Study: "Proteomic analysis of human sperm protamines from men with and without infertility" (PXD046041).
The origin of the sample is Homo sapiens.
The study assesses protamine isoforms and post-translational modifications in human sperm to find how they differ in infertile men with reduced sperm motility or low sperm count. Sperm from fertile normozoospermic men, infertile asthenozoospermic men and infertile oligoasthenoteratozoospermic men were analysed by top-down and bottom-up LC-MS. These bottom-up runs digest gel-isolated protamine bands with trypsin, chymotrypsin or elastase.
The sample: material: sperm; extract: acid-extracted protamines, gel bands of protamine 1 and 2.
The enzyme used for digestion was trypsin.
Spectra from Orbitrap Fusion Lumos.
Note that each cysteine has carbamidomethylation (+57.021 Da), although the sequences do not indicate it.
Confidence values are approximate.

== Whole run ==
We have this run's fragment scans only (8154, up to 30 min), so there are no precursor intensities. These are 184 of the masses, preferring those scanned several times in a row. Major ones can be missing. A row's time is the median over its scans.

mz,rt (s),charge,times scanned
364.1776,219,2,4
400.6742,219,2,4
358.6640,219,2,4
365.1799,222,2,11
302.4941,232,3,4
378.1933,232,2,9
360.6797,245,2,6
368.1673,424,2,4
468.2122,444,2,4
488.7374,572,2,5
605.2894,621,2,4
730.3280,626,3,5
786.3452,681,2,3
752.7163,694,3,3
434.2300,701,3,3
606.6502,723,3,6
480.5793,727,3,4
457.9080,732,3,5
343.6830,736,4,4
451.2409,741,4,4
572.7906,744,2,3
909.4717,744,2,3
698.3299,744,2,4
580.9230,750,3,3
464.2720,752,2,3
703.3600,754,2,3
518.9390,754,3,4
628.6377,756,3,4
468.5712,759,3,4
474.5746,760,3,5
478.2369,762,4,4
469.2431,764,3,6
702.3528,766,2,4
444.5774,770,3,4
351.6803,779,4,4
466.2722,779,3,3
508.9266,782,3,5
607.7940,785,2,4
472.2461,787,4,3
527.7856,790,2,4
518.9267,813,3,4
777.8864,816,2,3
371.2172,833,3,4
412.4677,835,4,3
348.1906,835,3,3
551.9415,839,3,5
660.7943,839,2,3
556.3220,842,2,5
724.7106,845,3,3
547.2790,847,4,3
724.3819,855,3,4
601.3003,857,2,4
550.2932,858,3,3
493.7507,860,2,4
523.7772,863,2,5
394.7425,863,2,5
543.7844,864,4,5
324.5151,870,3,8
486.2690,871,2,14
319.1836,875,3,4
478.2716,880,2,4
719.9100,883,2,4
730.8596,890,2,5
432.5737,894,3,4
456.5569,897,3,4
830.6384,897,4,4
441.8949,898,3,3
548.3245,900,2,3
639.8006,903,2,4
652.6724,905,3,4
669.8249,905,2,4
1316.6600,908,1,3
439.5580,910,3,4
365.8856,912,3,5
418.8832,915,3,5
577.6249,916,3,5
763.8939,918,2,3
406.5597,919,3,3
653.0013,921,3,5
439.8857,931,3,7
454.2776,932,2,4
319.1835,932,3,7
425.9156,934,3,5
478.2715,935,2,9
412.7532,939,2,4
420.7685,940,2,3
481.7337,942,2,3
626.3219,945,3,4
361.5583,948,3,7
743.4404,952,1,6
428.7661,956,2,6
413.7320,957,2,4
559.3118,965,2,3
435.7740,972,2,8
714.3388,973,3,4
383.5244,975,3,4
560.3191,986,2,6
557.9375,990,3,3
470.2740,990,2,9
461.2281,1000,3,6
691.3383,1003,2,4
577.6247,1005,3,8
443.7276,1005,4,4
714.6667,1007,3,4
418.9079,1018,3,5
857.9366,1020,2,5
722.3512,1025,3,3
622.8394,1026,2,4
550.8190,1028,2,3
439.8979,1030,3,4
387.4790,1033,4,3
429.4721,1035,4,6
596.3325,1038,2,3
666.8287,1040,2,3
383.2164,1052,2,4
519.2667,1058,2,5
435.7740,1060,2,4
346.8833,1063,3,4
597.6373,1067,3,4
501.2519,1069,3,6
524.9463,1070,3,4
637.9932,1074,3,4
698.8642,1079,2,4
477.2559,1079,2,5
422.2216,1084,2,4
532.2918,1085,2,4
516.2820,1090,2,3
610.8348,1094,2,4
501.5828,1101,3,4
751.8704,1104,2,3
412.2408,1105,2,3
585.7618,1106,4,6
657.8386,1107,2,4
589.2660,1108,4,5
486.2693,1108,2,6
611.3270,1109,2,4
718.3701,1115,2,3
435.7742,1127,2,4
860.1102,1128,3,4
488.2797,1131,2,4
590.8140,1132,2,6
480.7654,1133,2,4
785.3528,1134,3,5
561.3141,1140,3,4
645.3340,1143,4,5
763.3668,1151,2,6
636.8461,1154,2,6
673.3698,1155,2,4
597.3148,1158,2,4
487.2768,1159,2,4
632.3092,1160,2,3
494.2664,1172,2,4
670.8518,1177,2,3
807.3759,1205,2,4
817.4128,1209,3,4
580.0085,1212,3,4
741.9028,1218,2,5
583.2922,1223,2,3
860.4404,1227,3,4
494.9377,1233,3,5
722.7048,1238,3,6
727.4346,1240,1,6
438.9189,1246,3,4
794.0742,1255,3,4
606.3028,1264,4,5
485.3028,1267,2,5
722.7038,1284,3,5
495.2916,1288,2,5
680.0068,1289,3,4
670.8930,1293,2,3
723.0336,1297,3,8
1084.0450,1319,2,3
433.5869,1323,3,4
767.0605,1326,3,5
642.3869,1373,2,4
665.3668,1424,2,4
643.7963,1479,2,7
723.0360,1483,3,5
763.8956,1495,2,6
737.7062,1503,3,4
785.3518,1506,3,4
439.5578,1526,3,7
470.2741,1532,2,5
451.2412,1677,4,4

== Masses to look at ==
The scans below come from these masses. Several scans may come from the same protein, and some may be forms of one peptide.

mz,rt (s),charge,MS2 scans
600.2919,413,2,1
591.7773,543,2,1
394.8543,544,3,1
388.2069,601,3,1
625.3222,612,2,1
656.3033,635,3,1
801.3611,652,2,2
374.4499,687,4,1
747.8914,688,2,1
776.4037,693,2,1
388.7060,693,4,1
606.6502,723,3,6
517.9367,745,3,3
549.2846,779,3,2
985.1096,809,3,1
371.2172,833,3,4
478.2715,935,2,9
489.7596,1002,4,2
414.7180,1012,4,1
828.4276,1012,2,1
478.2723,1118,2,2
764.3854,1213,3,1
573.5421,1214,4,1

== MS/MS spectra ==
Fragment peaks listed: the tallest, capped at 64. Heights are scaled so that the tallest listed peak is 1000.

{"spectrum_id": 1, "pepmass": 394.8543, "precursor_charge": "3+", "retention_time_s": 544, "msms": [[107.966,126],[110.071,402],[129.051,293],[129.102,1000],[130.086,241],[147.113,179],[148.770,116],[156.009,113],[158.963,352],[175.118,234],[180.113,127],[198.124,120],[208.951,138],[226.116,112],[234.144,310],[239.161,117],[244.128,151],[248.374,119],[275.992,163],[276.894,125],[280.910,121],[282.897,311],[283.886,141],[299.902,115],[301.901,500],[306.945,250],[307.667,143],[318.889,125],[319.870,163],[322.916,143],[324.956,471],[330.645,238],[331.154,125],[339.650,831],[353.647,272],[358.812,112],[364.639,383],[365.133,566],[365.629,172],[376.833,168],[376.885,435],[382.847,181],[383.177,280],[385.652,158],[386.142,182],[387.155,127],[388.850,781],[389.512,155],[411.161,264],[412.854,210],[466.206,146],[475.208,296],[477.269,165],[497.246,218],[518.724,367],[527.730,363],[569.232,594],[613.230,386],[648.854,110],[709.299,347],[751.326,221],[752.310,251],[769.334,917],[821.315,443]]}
Peak identities: y1 = 147.113, y2 = 234.144, y4 = 477.269, y5^2 = 307.667, b5 = 569.232, b6^2 = 353.647, b7 = 821.315, b7^2 = 411.161, b8^2 = 475.208, b9^2 = 518.724, y1-18 = 129.102, y1-17 = 130.086, b8-18^2 = 466.206, precursor-18^3 = 388.850, imm(H) = 110.071
Match: [-17.0265]-QEGRDHDKSK 0.95

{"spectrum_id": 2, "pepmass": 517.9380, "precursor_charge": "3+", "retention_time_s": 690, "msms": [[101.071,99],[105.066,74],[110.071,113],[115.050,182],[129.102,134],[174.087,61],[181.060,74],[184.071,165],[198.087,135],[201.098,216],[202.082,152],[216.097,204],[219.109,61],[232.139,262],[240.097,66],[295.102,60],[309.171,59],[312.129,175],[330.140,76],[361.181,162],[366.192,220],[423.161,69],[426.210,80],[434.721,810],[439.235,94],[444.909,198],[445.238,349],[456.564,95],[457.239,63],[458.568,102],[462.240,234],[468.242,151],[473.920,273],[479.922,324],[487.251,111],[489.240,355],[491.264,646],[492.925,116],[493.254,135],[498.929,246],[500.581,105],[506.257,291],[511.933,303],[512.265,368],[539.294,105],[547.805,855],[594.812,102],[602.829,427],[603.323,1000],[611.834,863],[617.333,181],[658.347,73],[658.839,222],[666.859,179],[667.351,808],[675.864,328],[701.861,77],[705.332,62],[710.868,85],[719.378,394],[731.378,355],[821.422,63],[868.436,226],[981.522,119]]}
Peak identities: y2 = 232.139, y3 = 361.181, y4 = 489.240, y5 = 617.333, y5^2 = 309.171, y6 = 731.378, y6^2 = 366.192, y7 = 868.436, y7^2 = 434.721, y8 = 981.522, y8^2 = 491.264, y9^2 = 547.805, y10^2 = 611.834, y11^2 = 675.864, y12^2 = 719.378, y12^3 = 479.922, y13^3 = 498.929, b2 = 115.050, b3 = 202.082, b4 = 330.140, b8 = 821.422, b9^2 = 468.242, y7-17^2 = 426.210, y9-17^2 = 539.294, y10-18^2 = 602.829, y10-17^2 = 603.323, y11-18^2 = 666.859, y12-17^2 = 710.868, b3-18 = 184.071, b4-18 = 312.129, a3 = 174.087, precursor-18^3 = 511.933, precursor-17^3 = 512.265, int(SQ-18) = 198.087, int(SQ) = 216.097, int(SQQL) = 457.239, imm(Q) = 101.071, imm(H) = 110.071
Match: GGSQQLLHNKQEGR 0.99

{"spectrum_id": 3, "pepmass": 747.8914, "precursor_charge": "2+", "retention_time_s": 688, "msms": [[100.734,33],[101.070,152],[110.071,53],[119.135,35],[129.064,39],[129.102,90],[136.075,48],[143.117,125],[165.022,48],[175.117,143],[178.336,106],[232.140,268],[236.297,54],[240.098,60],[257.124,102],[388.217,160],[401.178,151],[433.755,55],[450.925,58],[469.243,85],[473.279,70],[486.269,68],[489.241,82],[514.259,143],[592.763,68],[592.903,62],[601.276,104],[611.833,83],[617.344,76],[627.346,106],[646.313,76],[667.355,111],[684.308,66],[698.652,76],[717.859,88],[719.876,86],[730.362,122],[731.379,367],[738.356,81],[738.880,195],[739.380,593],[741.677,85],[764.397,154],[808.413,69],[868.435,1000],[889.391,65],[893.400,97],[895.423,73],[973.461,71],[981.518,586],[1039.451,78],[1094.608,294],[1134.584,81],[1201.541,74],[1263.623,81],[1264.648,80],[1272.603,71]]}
Against scan 2, this peptide measures about 57.02 Da lighter. Recurring here: scan 2's y2, y4, y5, y6, y7, y8 and y10^2. Moved by the same mass: scan 2's b8 to 764.397 (b7 here).
Peak identities: y1 = 175.117, y2 = 232.140, y4 = 489.241, y5 = 617.344, y6 = 731.379, y7 = 868.435, y8 = 981.518, y9 = 1094.608, y10^2 = 611.833, b4 = 401.178, b5 = 514.259, b6 = 627.346, b7 = 764.397, b10 = 1134.584, b11 = 1263.623, y11-17^2 = 667.355, a5 = 486.269, precursor-18^2 = 738.880, precursor-17^2 = 739.380, int(QQ) = 257.124, imm(Q) = 101.070, imm(H) = 110.071
Match: GSQQLLHNKQEGR 0.99

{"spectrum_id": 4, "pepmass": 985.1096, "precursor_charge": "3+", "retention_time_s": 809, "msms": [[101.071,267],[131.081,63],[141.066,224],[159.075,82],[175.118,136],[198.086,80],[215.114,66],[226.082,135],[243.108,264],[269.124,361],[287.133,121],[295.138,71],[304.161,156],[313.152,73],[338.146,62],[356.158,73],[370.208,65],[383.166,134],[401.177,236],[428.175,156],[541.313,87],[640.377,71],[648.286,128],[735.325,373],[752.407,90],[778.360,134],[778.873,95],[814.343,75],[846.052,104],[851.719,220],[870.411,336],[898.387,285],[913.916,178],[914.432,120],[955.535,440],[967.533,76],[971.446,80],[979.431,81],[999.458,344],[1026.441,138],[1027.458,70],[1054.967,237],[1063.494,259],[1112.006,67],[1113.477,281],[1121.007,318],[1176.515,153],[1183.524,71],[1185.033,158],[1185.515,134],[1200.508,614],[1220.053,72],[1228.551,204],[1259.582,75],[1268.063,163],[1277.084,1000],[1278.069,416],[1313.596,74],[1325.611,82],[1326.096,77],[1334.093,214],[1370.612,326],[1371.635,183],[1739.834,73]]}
Peak identities: y1 = 175.118, y2 = 304.161, y5 = 648.286, y6 = 735.325, y7 = 898.387, y8 = 1026.441, y9 = 1113.477, y10 = 1200.508, y11 = 1313.596, y12 = 1370.612, y14^2 = 778.360, y16 = 1739.834, y16^2 = 870.411, y17^2 = 913.916, y19^2 = 999.458, y20^2 = 1063.494, y21^2 = 1121.007, y22^2 = 1185.033, y23^2 = 1228.551, y24^2 = 1277.084, y25^2 = 1334.093, b2 = 159.075, b3 = 287.133, b4 = 401.177, y20-17^2 = 1054.967, y21-18^2 = 1112.006, y22-17^2 = 1176.515, y23-17^2 = 1220.053, y24-18^2 = 1268.063, b2-18 = 141.066, b3-18 = 269.124, b4-18 = 383.166, a2 = 131.081, precursor-17^3 = 979.431, int(QN-28) = 215.114, int(QN) = 243.108, int(PSQ-18) = 295.138, int(PSQ) = 313.152, int(GNSP) = 356.158, int(PSGK) = 370.208, int(PSQD) = 428.175, imm(Q) = 101.071
Match: GTQNPSQDQGNSPSGKGISSQYSNTEER 0.99

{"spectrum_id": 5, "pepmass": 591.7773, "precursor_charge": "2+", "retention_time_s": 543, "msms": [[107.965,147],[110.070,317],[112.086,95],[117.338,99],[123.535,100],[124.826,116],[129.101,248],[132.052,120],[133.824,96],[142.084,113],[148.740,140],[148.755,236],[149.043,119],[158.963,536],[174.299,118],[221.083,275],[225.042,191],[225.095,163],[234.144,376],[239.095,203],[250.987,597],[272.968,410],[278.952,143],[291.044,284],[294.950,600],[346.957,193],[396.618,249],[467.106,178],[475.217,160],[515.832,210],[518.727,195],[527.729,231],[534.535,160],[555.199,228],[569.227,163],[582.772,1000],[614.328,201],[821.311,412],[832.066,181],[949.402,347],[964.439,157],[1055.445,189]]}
Same neutral mass as scan 1, in a different charge state and at about the same time. The peaks in common include scan 1's b5, b7, b8^2, b9^2 and y2.
Peak identities: y2 = 234.144, y5 = 614.328, b5 = 569.227, b7 = 821.311, b8 = 949.402, b8^2 = 475.217, b9^2 = 518.727, y1-18 = 129.101, precursor-18^2 = 582.772, imm(H) = 110.070, imm(R-17) = 112.086
Match: [-17.0265]-QEGRDHDKSK 0.90

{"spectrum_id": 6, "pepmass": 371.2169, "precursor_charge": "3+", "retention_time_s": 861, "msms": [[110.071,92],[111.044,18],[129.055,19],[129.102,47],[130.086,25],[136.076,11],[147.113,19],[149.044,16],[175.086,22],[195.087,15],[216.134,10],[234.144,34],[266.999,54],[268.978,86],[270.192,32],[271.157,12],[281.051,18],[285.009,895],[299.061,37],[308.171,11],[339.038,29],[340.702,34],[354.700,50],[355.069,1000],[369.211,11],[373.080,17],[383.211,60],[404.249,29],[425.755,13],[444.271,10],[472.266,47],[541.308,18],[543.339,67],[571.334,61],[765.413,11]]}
Peak identities: y1 = 147.113, y2 = 234.144, y4 = 404.249, y5 = 541.308, y5^2 = 271.157, b2 = 270.192, b3 = 472.266, b4 = 571.334, b5^2 = 354.700, b6 = 765.413, b6^2 = 383.211, y1-18 = 129.102, y1-17 = 130.086, y2-18 = 216.134, a3 = 444.271, a4 = 543.339, imm(H) = 110.071
Match: RLW[+15.9949]VHGLSK 0.90

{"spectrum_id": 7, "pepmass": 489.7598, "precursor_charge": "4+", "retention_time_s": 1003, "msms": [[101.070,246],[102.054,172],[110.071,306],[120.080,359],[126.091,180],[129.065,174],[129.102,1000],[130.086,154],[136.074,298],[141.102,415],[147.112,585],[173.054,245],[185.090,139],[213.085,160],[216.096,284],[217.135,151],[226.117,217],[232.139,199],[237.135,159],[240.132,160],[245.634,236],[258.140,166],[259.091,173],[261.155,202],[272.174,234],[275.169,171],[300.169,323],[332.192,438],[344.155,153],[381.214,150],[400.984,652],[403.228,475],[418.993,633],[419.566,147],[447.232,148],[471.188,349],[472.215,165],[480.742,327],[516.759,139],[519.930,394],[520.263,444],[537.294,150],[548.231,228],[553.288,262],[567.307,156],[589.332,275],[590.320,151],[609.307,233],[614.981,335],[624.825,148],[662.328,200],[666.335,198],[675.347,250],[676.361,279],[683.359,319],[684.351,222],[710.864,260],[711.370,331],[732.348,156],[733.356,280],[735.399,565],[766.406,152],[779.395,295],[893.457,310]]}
Peak identities: y1 = 147.112, y2 = 275.169, y4 = 403.228, y5^2 = 245.634, y6 = 589.332, y7 = 676.361, y14^2 = 710.864, y15^2 = 779.395, y15^3 = 519.930, y17^3 = 614.981, b2 = 300.169, b10^2 = 590.320, b12^2 = 684.351, y1-18 = 129.102, y1-17 = 130.086, b12-18^2 = 675.347, a2 = 272.174, int(SGA) = 216.096, int(SGAQ) = 344.155, imm(Q) = 101.070, imm(E) = 102.054, imm(H) = 110.071, y15^3 13C = 520.263, y14^2 13C = 711.370
Match: LWVHGLSKEQ[+0.9840]TSVSGAQK 0.90

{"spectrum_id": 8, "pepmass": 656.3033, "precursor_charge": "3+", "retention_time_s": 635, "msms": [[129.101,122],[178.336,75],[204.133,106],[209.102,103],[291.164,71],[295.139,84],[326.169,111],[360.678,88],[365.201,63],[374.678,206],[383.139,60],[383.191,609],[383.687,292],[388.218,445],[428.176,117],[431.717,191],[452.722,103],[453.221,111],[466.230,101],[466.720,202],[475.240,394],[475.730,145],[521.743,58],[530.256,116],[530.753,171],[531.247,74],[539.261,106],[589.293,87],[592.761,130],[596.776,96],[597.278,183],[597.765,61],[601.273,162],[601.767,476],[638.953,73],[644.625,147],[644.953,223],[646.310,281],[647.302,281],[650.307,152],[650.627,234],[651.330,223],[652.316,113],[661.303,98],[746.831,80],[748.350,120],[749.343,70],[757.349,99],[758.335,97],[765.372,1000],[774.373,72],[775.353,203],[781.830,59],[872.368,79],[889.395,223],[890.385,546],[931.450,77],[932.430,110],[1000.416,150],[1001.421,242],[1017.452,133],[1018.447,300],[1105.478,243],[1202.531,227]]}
Peak identities: y2 = 204.133, y3 = 291.164, y4 = 388.218, y6 = 589.293, y7 = 646.310, y8 = 775.353, y9 = 890.385, y10 = 1018.447, y11 = 1105.478, y12 = 1202.531, y12^2 = 601.767, b2 = 209.102, b3 = 365.201, b6 = 651.330, b6^2 = 326.169, b7 = 765.372, b7^2 = 383.191, b8^2 = 431.717, b9^2 = 475.240, b10^2 = 539.261, b11^2 = 596.776, b12^2 = 661.303, b14^2 = 746.831, y1-18 = 129.101, y8-18 = 757.349, y8-17 = 758.335, y9-18 = 872.368, y10-18 = 1000.416, y10-17 = 1001.421, y12-18^2 = 592.761, b7-17 = 748.350, b7-17^2 = 374.678, b9-18 = 931.450, b9-17 = 932.430, b9-18^2 = 466.230, b9-17^2 = 466.720, b10-18^2 = 530.256, b10-17^2 = 530.753, b15-17^2 = 781.830, precursor-18^3 = 650.307, precursor-17^3 = 650.627, int(PSQD) = 428.176
Match: AHRGTQNPSQDQ[+0.9840]GNSPSGK 0.90 or AHRGTQNPSQDQGN[+0.9840]SPSGK 0.05
The doubt is over which residue is modified.

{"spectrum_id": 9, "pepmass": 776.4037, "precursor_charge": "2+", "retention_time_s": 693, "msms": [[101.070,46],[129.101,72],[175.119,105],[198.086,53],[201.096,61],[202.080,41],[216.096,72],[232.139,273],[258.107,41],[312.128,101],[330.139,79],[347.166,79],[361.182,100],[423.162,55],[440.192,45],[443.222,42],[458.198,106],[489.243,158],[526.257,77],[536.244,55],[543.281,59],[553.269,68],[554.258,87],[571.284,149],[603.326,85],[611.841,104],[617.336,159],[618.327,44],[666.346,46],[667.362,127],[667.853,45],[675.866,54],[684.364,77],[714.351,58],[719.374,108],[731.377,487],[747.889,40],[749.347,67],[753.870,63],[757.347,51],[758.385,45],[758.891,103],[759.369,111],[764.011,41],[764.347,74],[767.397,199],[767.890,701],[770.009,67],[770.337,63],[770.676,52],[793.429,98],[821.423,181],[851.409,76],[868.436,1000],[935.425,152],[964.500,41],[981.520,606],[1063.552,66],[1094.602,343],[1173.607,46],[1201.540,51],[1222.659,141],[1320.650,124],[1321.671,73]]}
The same neutral mass as scan 2, in a different charge state and at about the same time. Shared peaks include that scan's y4, y5, y6, y7, y8, y10^2, y11^2 and y12^2.
Peak identities: y1 = 175.119, y2 = 232.139, y3 = 361.182, y4 = 489.243, y5 = 617.336, y6 = 731.377, y7 = 868.436, y8 = 981.520, y9 = 1094.602, y10 = 1222.659, y10^2 = 611.841, y11^2 = 675.866, y12^2 = 719.374, y13^2 = 747.889, b3 = 202.080, b4 = 330.139, b5 = 458.198, b6 = 571.284, b7 = 684.364, b8 = 821.423, b10 = 1063.552, b12 = 1320.650, y6-17 = 714.351, y7-17 = 851.409, y8-17 = 964.500, y10-17^2 = 603.326, b4-18 = 312.128, b5-18 = 440.192, b6-18 = 553.269, b6-17 = 554.258, b7-18 = 666.346, b11-18 = 1173.607, a8 = 793.429, precursor-18^2 = 767.397, precursor-17^2 = 767.890, int(SQ-18) = 198.086, int(SQ) = 216.096, int(QE) = 258.107, int(KQEG) = 443.222, imm(Q) = 101.070
Match: GGSQQLLHNKQEGR 0.99

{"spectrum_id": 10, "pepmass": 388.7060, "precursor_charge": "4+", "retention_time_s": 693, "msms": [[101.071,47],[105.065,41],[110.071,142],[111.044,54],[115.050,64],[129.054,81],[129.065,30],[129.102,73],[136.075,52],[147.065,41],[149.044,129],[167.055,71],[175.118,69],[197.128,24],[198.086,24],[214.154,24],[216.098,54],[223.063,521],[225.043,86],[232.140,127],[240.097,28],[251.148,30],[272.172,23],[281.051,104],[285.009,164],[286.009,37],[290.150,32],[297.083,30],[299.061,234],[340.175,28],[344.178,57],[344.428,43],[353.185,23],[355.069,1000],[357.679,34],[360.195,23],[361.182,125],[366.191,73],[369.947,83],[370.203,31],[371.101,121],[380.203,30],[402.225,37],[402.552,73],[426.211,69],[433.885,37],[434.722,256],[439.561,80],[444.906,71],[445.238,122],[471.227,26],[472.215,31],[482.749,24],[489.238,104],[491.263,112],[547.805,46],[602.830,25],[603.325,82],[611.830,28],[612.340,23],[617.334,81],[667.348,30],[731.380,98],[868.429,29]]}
Same neutral mass as scan 9, in a different charge state and at about the same time. Shared peaks include scan 9's y1, y2, y3, y4, y5, y6, y7 and y10^2.
Peak identities: y1 = 175.118, y2 = 232.140, y3 = 361.182, y4 = 489.238, y5 = 617.334, y6 = 731.380, y6^2 = 366.191, y7 = 868.429, y7^2 = 434.722, y7^3 = 290.150, y8^2 = 491.263, y9^2 = 547.805, y10^2 = 611.830, y12^4 = 360.195, b2 = 115.050, y4-18 = 471.227, y4-17 = 472.215, y6-17^2 = 357.679, y7-17^2 = 426.211, y8-17^2 = 482.749, y10-18^2 = 602.830, y10-17^2 = 603.325, int(HNK) = 380.203, imm(Q) = 101.071, imm(H) = 110.071
Match: GGSQQLLHNKQEGR 0.99

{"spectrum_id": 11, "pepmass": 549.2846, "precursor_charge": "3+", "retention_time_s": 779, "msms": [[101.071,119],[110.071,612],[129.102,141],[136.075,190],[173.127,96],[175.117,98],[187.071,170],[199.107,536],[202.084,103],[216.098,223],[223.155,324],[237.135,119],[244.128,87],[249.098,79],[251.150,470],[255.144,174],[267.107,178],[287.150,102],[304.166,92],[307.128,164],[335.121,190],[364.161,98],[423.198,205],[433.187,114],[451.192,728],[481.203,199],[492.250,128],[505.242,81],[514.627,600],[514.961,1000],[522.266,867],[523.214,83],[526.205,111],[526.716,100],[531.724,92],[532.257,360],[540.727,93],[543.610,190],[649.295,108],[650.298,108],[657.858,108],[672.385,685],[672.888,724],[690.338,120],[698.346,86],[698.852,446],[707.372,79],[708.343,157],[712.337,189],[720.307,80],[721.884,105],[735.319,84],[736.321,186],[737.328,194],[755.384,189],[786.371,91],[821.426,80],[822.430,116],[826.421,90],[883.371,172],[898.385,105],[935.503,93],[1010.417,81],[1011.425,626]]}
Peak identities: y6 = 712.337, y13^2 = 698.346, b2 = 251.150, b7 = 708.343, b8 = 821.426, y2-18 = 187.071, b7-18 = 690.338, a2 = 223.155, precursor-17^3 = 543.610, imm(Q) = 101.071, imm(H) = 110.071
Match: HLGGSQQLLHNKQEG 0.60

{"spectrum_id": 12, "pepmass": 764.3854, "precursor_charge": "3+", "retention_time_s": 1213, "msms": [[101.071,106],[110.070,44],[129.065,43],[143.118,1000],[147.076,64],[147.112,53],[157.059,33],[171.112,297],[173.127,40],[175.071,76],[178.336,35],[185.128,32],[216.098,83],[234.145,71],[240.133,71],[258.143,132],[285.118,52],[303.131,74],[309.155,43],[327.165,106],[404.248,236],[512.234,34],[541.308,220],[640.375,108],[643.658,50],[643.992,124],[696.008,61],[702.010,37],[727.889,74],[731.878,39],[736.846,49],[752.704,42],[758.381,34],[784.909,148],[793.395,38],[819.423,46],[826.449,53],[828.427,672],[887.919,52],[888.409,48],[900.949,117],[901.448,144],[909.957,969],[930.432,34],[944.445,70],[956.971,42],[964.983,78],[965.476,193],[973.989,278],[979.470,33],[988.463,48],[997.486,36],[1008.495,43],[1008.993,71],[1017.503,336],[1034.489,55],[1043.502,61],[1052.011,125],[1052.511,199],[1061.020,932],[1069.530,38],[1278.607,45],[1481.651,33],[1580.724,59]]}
Compared with scan 6, the neutral mass is about 1179.51 Da heavier. Recurring here: scan 6's y1, y2, y4 and y5. Moved by the same mass, divided by the ion's charge: scan 6's b5^2 to 944.445 (b16^2 here).
Peak identities: y1 = 147.112, y2 = 234.145, y4 = 404.248, y5 = 541.308, y6 = 640.375, y7 = 826.449, y12^2 = 727.889, y13^2 = 784.909, y14^2 = 828.427, y15^2 = 909.957, y16^2 = 973.989, y17^2 = 1017.503, y18^2 = 1061.020, b2 = 171.112, b3 = 258.143, b16^2 = 944.445, y14-18^2 = 819.423, y15-18^2 = 900.949, y15-17^2 = 901.448, y16-18^2 = 964.983, y16-17^2 = 965.476, y17-18^2 = 1008.495, y17-17^2 = 1008.993, y18-18^2 = 1052.011, y18-17^2 = 1052.511, b3-18 = 240.133, b4-18 = 327.165, a2 = 143.118, precursor-18^3 = 758.381, int(SS-28) = 147.076, int(SS-18) = 157.059, int(SS) = 175.071, int(SQ) = 216.098, int(SSQ-18) = 285.118, int(SSQ) = 303.131, imm(Q) = 101.071, imm(H) = 110.070
Match: GISSQYSNTEERLWVHGLSK 0.99

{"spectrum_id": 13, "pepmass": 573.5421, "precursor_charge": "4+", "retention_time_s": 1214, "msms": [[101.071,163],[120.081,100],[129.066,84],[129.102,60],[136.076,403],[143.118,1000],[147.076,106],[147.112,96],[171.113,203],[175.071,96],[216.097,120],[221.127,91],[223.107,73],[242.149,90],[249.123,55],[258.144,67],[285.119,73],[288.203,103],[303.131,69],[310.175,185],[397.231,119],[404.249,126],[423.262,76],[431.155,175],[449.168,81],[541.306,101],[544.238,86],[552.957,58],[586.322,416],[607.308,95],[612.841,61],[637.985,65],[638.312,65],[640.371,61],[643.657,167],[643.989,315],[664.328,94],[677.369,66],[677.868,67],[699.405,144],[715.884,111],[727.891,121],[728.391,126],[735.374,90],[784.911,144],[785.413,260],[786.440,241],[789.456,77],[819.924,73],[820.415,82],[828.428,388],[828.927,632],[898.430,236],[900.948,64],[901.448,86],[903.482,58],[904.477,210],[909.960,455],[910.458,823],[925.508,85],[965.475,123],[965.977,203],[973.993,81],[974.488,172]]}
Same neutral mass as scan 12, in a different charge state and at about the same time. The peaks in common include scan 12's y4, y5, y6, y12^2, y13^2, y14^2, y15^2 and y16^2.
Peak identities: y1 = 147.112, y4 = 404.249, y5 = 541.306, y6 = 640.371, y10^2 = 612.841, y11^2 = 677.369, y12^2 = 727.891, y13^2 = 784.911, y14^2 = 828.428, y15^2 = 909.960, y16^2 = 973.993, b2 = 171.113, b3 = 258.144, y1-18 = 129.102, y14-17^2 = 819.924, y15-18^2 = 900.948, y15-17^2 = 901.448, y16-17^2 = 965.475, a2 = 143.118, int(SSQ-18) = 285.119, int(SSQ) = 303.131, imm(Q) = 101.071, imm(Y) = 136.076, y11^2 13C = 677.868, y12^2 13C = 728.391, y13^2 13C = 785.413, y14^2 13C = 828.927, y15^2 13C = 910.458, y16-17^2 13C = 965.977, y16^2 13C = 974.488
Match: GISSQYSNTEERLWVHGLSK 0.99

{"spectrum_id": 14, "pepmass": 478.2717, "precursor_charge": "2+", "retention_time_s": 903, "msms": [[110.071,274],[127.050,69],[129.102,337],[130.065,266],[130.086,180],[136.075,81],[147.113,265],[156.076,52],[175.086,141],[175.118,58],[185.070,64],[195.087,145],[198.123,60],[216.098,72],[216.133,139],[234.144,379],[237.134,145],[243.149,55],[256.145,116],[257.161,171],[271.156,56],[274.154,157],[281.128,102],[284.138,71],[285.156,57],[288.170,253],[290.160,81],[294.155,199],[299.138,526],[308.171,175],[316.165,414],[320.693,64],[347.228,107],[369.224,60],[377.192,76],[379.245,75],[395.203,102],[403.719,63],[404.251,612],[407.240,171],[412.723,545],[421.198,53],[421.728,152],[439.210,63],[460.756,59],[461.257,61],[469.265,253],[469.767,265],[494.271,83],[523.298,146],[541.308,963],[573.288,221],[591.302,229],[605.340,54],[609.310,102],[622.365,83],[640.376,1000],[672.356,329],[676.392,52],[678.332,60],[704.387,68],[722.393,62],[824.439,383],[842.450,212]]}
Relative to scan 6, this peptide measures about 156.10 Da lighter. Recurring here: scan 6's y1, y2, y4, y5 and y5^2. Shifted by that mass: scan 6's b3 to 316.165 (b2 here), b6 to 609.310 (b5 here).
Peak identities: y1 = 147.113, y2 = 234.144, y3 = 347.228, y4 = 404.251, y5 = 541.308, y5^2 = 271.156, y6 = 640.376, y6^2 = 320.693, y7 = 842.450, y7^2 = 421.728, b2 = 316.165, b5 = 609.310, b6 = 722.393, y1-18 = 129.102, y1-17 = 130.086, y2-18 = 216.133, y5-18 = 523.298, y6-18 = 622.365, y7-18 = 824.439, y7-18^2 = 412.723, b5-18 = 591.302, b6-18 = 704.387, a2 = 288.170, precursor-18^2 = 469.265, int(HG) = 195.087, int(VH) = 237.134, int(VHG) = 294.155, int(HGL) = 308.171, int(HGLS) = 395.203, int(VHGL) = 407.240, int(W[+15.9949]VH) = 439.210, imm(H) = 110.071, precursor-18^2 13C = 469.767
Match: LW[+15.9949]VHGLSK 0.90

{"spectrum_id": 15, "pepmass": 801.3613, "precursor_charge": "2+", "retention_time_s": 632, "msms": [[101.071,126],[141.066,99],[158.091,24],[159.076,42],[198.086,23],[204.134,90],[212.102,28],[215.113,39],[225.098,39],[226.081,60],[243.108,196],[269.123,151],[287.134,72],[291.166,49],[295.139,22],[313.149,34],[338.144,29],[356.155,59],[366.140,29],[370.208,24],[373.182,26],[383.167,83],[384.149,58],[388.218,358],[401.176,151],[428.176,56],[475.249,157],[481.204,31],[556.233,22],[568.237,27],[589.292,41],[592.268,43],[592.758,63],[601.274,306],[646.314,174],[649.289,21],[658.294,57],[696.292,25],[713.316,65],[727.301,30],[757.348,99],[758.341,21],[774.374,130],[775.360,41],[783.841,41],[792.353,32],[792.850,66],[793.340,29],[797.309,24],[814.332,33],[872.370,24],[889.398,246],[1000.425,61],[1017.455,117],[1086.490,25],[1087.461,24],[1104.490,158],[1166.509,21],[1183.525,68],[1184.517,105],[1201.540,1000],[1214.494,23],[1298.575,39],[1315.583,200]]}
Compared with scan 4, the neutral mass is about 1351.60 Da lighter. Recurring here: that scan's b2, b3 and b4. Moved by the same mass, divided by the ion's charge: scan 4's y24^2 to 601.274 (y12^2 here), y25^2 to 658.294 (y13^2 here).
Peak identities: y2 = 204.134, y3 = 291.166, y4 = 388.218, y5 = 475.249, y6 = 589.292, y7 = 646.314, y8 = 774.374, y9 = 889.398, y10 = 1017.455, y11 = 1104.490, y12 = 1201.540, y12^2 = 601.274, y13 = 1315.583, y13^2 = 658.294, b2 = 159.076, b3 = 287.134, b4 = 401.176, b7 = 713.316, b12 = 1214.494, y4-18 = 370.208, y8-17 = 757.348, y9-17 = 872.370, y10-17 = 1000.425, y11-17 = 1087.461, y12-18 = 1183.525, y12-17 = 1184.517, y12-18^2 = 592.268, y12-17^2 = 592.758, y13-18^2 = 649.289, b2-18 = 141.066, b3-18 = 269.123, b4-18 = 383.167, b4-17 = 384.149, b5-17 = 481.204, b6-17 = 568.237, b7-17 = 696.292, a4 = 373.182, precursor-18^2 = 792.353, precursor-17^2 = 792.850, int(NP) = 212.102, int(QN-28) = 215.113, int(QN) = 243.108, int(PSQ-18) = 295.139, int(PSQ) = 313.149, int(GNSP) = 356.155, int(PSQD) = 428.176, int(PSQDQ) = 556.233, imm(Q) = 101.071
Match: GTQNPSQDQGNSPSGK 0.99

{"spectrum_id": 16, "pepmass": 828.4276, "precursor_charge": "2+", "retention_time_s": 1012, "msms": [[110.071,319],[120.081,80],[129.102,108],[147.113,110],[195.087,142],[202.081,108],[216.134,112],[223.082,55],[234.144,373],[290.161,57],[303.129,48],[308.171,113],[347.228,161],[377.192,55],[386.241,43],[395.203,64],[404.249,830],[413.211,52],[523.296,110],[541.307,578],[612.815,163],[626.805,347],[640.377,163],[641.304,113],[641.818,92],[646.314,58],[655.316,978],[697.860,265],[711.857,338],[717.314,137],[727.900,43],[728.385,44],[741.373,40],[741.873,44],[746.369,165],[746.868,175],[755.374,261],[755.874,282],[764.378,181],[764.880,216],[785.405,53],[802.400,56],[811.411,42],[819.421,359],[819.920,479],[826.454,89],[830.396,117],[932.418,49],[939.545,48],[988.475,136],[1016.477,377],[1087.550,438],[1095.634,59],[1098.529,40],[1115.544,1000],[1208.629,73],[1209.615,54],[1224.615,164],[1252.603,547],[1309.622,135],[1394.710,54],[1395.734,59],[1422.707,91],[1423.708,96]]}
Relative to scan 12, this peptide measures about 635.29 Da lighter. The peaks in common include scan 12's y1, y2, y4, y5, y6 and y7. Moved by the same mass, divided by the ion's charge: that scan's b16^2 to 626.805 (b10^2 here).
Peak identities: y1 = 147.113, y2 = 234.144, y3 = 347.228, y4 = 404.249, y5 = 541.307, y6 = 640.377, y7 = 826.454, y8 = 939.545, y9 = 1095.634, b2 = 202.081, b3 = 303.129, b6 = 717.314, b7 = 830.396, b8 = 1016.477, b9 = 1115.544, b10 = 1252.603, b10^2 = 626.805, b11 = 1309.622, b11^2 = 655.316, b12 = 1422.707, b12^2 = 711.857, b13^2 = 755.374, y1-18 = 129.102, y2-18 = 216.134, y4-18 = 386.241, y5-18 = 523.296, b11-18^2 = 646.314, b13-18^2 = 746.369, a7 = 802.400, a8 = 988.475, a9 = 1087.550, a10 = 1224.615, a12 = 1394.710, precursor-18^2 = 819.421, precursor-17^2 = 819.920, int(HG) = 195.087, int(HGL) = 308.171, int(HGLS) = 395.203, imm(H) = 110.071, b13-18^2 13C = 746.868, b13^2 13C = 755.874, b12 13C = 1423.708
Match: SNTEERLWVHGLSK 0.99

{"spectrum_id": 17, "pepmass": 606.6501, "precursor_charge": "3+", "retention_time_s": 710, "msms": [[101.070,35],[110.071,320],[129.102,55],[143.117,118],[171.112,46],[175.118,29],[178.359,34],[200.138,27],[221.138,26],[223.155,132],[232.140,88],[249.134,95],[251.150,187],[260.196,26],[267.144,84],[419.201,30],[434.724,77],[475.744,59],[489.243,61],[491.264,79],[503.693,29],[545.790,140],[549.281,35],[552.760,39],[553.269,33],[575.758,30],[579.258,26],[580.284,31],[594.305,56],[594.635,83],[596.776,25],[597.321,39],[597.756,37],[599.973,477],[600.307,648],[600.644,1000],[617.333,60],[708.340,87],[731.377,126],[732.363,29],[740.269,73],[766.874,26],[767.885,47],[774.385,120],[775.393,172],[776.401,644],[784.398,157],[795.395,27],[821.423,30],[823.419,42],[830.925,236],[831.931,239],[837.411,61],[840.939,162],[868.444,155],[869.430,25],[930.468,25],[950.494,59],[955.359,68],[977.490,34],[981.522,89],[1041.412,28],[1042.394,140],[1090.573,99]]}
Peak identities: nothing assigned
Match: no reliable match

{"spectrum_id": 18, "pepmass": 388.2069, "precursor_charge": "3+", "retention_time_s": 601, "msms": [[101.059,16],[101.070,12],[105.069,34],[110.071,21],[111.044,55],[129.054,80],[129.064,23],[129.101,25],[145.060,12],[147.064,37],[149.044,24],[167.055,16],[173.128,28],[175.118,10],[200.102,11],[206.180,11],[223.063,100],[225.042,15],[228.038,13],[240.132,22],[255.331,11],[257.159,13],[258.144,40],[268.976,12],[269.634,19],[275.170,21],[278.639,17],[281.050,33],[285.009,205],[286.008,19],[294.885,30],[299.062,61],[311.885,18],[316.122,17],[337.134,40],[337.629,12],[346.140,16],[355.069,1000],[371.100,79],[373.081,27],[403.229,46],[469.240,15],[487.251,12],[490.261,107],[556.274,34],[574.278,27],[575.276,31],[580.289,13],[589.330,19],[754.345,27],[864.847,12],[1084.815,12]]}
Compared with scan 7, the neutral mass is about 793.41 Da lighter. Recurring here: scan 7's y2, y4 and y6.
Peak identities: y2 = 275.170, y4 = 403.229, y5 = 490.261, y6 = 589.330, b2 = 258.144, b4 = 487.251, b5 = 574.278, y1-18 = 129.101, y2-18 = 257.159, b2-18 = 240.132, b4-18 = 469.240, b5-18 = 556.274, b5-18^2 = 278.639, imm(Q) = 101.070
Match: KEQTSVSGAQK 0.90

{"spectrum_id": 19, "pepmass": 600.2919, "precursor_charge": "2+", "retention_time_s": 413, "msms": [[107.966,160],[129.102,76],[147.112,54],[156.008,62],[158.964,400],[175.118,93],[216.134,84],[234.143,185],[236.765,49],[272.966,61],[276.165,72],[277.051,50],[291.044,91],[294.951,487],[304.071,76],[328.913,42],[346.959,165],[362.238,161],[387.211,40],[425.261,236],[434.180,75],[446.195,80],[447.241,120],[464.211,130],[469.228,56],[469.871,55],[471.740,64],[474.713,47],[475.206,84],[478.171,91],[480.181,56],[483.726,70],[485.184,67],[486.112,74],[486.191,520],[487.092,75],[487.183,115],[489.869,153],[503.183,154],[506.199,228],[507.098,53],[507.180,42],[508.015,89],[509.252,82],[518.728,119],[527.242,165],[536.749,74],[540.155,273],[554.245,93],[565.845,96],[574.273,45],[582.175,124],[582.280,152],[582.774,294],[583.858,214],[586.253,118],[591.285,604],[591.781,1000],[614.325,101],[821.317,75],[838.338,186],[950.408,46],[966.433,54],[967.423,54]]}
Against scan 1, this peptide measures about 17.03 Da heavier. Recurring here: scan 1's y1 and y2. Shifted by that mass, divided by the ion's charge: scan 1's b5 to 586.253, b7 to 838.338, b8^2 to 483.726, b9^2 to 527.242.
Peak identities: y1 = 147.112, y2 = 234.143, y3 = 362.238, y5 = 614.325, y8^2 = 471.740, b5 = 586.253, b7 = 838.338, b8 = 966.433, b8^2 = 483.726, b9^2 = 527.242, y1-18 = 129.102, y2-18 = 216.134, b7-17 = 821.317, b8-18^2 = 474.713, b8-17^2 = 475.206, b9-17^2 = 518.728, precursor-18^2 = 591.285, precursor-17^2 = 591.781
Match: QEGRDHDKSK 0.95

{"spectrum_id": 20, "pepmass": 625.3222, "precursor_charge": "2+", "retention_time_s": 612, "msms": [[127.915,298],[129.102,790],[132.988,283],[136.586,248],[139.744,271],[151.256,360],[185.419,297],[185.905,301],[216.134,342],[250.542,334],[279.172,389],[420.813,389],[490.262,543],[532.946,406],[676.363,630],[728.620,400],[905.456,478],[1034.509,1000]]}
Peak identities: y5 = 490.262, y7 = 676.363, y10 = 1034.509, b2 = 216.134, y1-18 = 129.102
Match: SKEQTSVSGAQK 0.90

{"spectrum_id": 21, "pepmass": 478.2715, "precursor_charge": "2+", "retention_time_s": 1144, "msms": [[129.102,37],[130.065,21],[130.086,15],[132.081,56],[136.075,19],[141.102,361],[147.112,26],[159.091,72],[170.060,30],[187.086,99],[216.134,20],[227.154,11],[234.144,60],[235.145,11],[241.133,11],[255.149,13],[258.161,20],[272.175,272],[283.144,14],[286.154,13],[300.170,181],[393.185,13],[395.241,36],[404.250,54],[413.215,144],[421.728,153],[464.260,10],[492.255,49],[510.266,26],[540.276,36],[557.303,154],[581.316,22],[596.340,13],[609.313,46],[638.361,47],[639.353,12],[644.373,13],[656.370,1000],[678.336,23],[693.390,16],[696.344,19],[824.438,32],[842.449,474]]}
The same precursor as scan 14, but 4 min later. A modification may sit on another residue here, which would move the fragments between the two sites. Shared peaks include that scan's b5, y1, y2, y4, y7 and y7^2.
Peak identities: y1 = 147.112, y2 = 234.144, y4 = 404.250, y5 = 557.303, y6 = 656.370, y7 = 842.449, y7^2 = 421.728, b2 = 300.170, b5 = 609.313, y1-18 = 129.102, y1-17 = 130.086, y2-18 = 216.134, y5-17 = 540.276, y6-18 = 638.361, y7-18 = 824.438, y7-17^2 = 413.215, a2 = 272.175, a5 = 581.316, int(WV-28) = 258.161, int(WV) = 286.154, imm(W) = 159.091, y2 13C = 235.145
Match: LWVH[+15.9949]GLSK 0.90

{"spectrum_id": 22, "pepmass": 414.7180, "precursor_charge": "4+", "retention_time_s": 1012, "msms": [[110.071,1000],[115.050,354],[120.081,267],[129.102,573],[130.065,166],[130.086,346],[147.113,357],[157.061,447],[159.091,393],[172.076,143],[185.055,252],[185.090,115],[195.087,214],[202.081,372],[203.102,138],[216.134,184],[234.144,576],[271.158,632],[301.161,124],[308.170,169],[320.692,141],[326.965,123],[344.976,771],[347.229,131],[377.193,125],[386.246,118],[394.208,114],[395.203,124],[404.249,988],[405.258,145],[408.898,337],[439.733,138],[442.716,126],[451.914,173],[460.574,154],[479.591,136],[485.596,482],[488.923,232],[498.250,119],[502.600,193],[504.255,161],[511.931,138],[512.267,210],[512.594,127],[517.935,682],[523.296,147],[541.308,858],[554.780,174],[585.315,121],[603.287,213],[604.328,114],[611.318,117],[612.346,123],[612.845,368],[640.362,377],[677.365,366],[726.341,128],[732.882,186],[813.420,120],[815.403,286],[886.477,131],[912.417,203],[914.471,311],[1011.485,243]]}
The same neutral mass as scan 16, in a different charge state and at about the same time. Shared peaks include that scan's b2, y1, y2, y3, y4 and y5.
Peak identities: y1 = 147.113, y2 = 234.144, y3 = 347.229, y4 = 404.249, y5 = 541.308, y5^2 = 271.158, y6^2 = 320.692, y10^2 = 612.845, y10^3 = 408.898, y11^2 = 677.365, y11^3 = 451.914, y12^3 = 485.596, b2 = 202.081, y1-18 = 129.102, y1-17 = 130.086, y2-18 = 216.134, y5-18 = 523.296, y10-17^2 = 604.328, b2-17 = 185.055, int(HG) = 195.087, int(HGL) = 308.170, int(HGLS) = 395.203, int(ERLW) = 585.315, imm(H) = 110.071, imm(W) = 159.091
Match: SNTEERLWVHGLSK 0.99

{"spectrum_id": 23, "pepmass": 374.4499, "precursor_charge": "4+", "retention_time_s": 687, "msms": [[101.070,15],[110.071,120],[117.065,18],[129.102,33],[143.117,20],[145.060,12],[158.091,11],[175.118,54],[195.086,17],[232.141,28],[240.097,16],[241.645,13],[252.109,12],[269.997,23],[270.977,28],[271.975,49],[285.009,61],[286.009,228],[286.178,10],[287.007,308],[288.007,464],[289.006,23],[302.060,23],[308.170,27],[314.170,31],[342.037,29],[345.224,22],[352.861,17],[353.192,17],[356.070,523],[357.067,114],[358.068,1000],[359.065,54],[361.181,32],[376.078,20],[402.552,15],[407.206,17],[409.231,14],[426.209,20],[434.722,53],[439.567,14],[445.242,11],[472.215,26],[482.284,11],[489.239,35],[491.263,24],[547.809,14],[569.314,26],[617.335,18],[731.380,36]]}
The same neutral mass as scan 3, at another charge and at about the same time. Recurring here: scan 3's y1, y2, y4, y5 and y6.
Peak identities: y1 = 175.118, y2 = 232.141, y3 = 361.181, y4 = 489.239, y5 = 617.335, y6 = 731.380, y7^2 = 434.722, y8^2 = 491.263, y9^2 = 547.809, b2 = 145.060, y1-17 = 158.091, y4-17 = 472.215, y7-17^2 = 426.209, a2 = 117.065, imm(Q) = 101.070, imm(H) = 110.071
Match: GSQQLLHNKQEGR 0.90

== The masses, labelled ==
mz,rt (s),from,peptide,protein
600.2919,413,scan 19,QEGRDHDKSK,SEMG1 (or a close relative)
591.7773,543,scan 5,[-17.0265]-QEGRDHDKSK,SEMG1 (or a close relative)
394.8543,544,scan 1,[-17.0265]-QEGRDHDKSK,SEMG1 (or a close relative)
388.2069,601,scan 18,KEQTSVSGAQK,SEMG1
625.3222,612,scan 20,SKEQTSVSGAQK,SEMG1
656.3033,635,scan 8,AHRGTQNPSQDQ[+0.9840]GNSPSGK (site uncertain),SEMG1
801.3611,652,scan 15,GTQNPSQDQGNSPSGK,SEMG1 (or a close relative)
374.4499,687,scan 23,GSQQLLHNKQEGR,SEMG1
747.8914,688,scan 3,GSQQLLHNKQEGR,SEMG1
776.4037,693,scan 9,GGSQQLLHNKQEGR,SEMG1
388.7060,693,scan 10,GGSQQLLHNKQEGR,SEMG1
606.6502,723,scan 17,unassigned,-
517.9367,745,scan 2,GGSQQLLHNKQEGR,SEMG1
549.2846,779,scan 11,HLGGSQQLLHNKQEG (uncertain),"SEMG1, if the peptide is right"
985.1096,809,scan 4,GTQNPSQDQGNSPSGKGISSQYSNTEER,SEMG1
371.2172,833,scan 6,RLW[+15.9949]VHGLSK,SEMG1 (or a close relative)
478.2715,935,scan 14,LW[+15.9949]VHGLSK,SEMG1 (or a close relative)
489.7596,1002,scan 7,LWVHGLSKEQ[+0.9840]TSVSGAQK,SEMG1
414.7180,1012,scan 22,SNTEERLWVHGLSK,SEMG1
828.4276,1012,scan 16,SNTEERLWVHGLSK,SEMG1
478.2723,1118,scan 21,LWVH[+15.9949]GLSK,SEMG1 (or a close relative)
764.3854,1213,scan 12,GISSQYSNTEERLWVHGLSK,SEMG1
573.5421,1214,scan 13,GISSQYSNTEERLWVHGLSK,SEMG1

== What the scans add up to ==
- Scans 1, 2, 3, 4, 5, 6, 7, 8, 9, 10, 12, 13, 14, 15, 16, 18, 19, 20, 21, 22 and 23: 13 peptides of Semenogelin-1 (SEMG1, P04279). These scans cover residues 101-120 and 135-183 of its 462 residues. 4 of the peptides could also come from a close relative. Scan 11 may belong here too.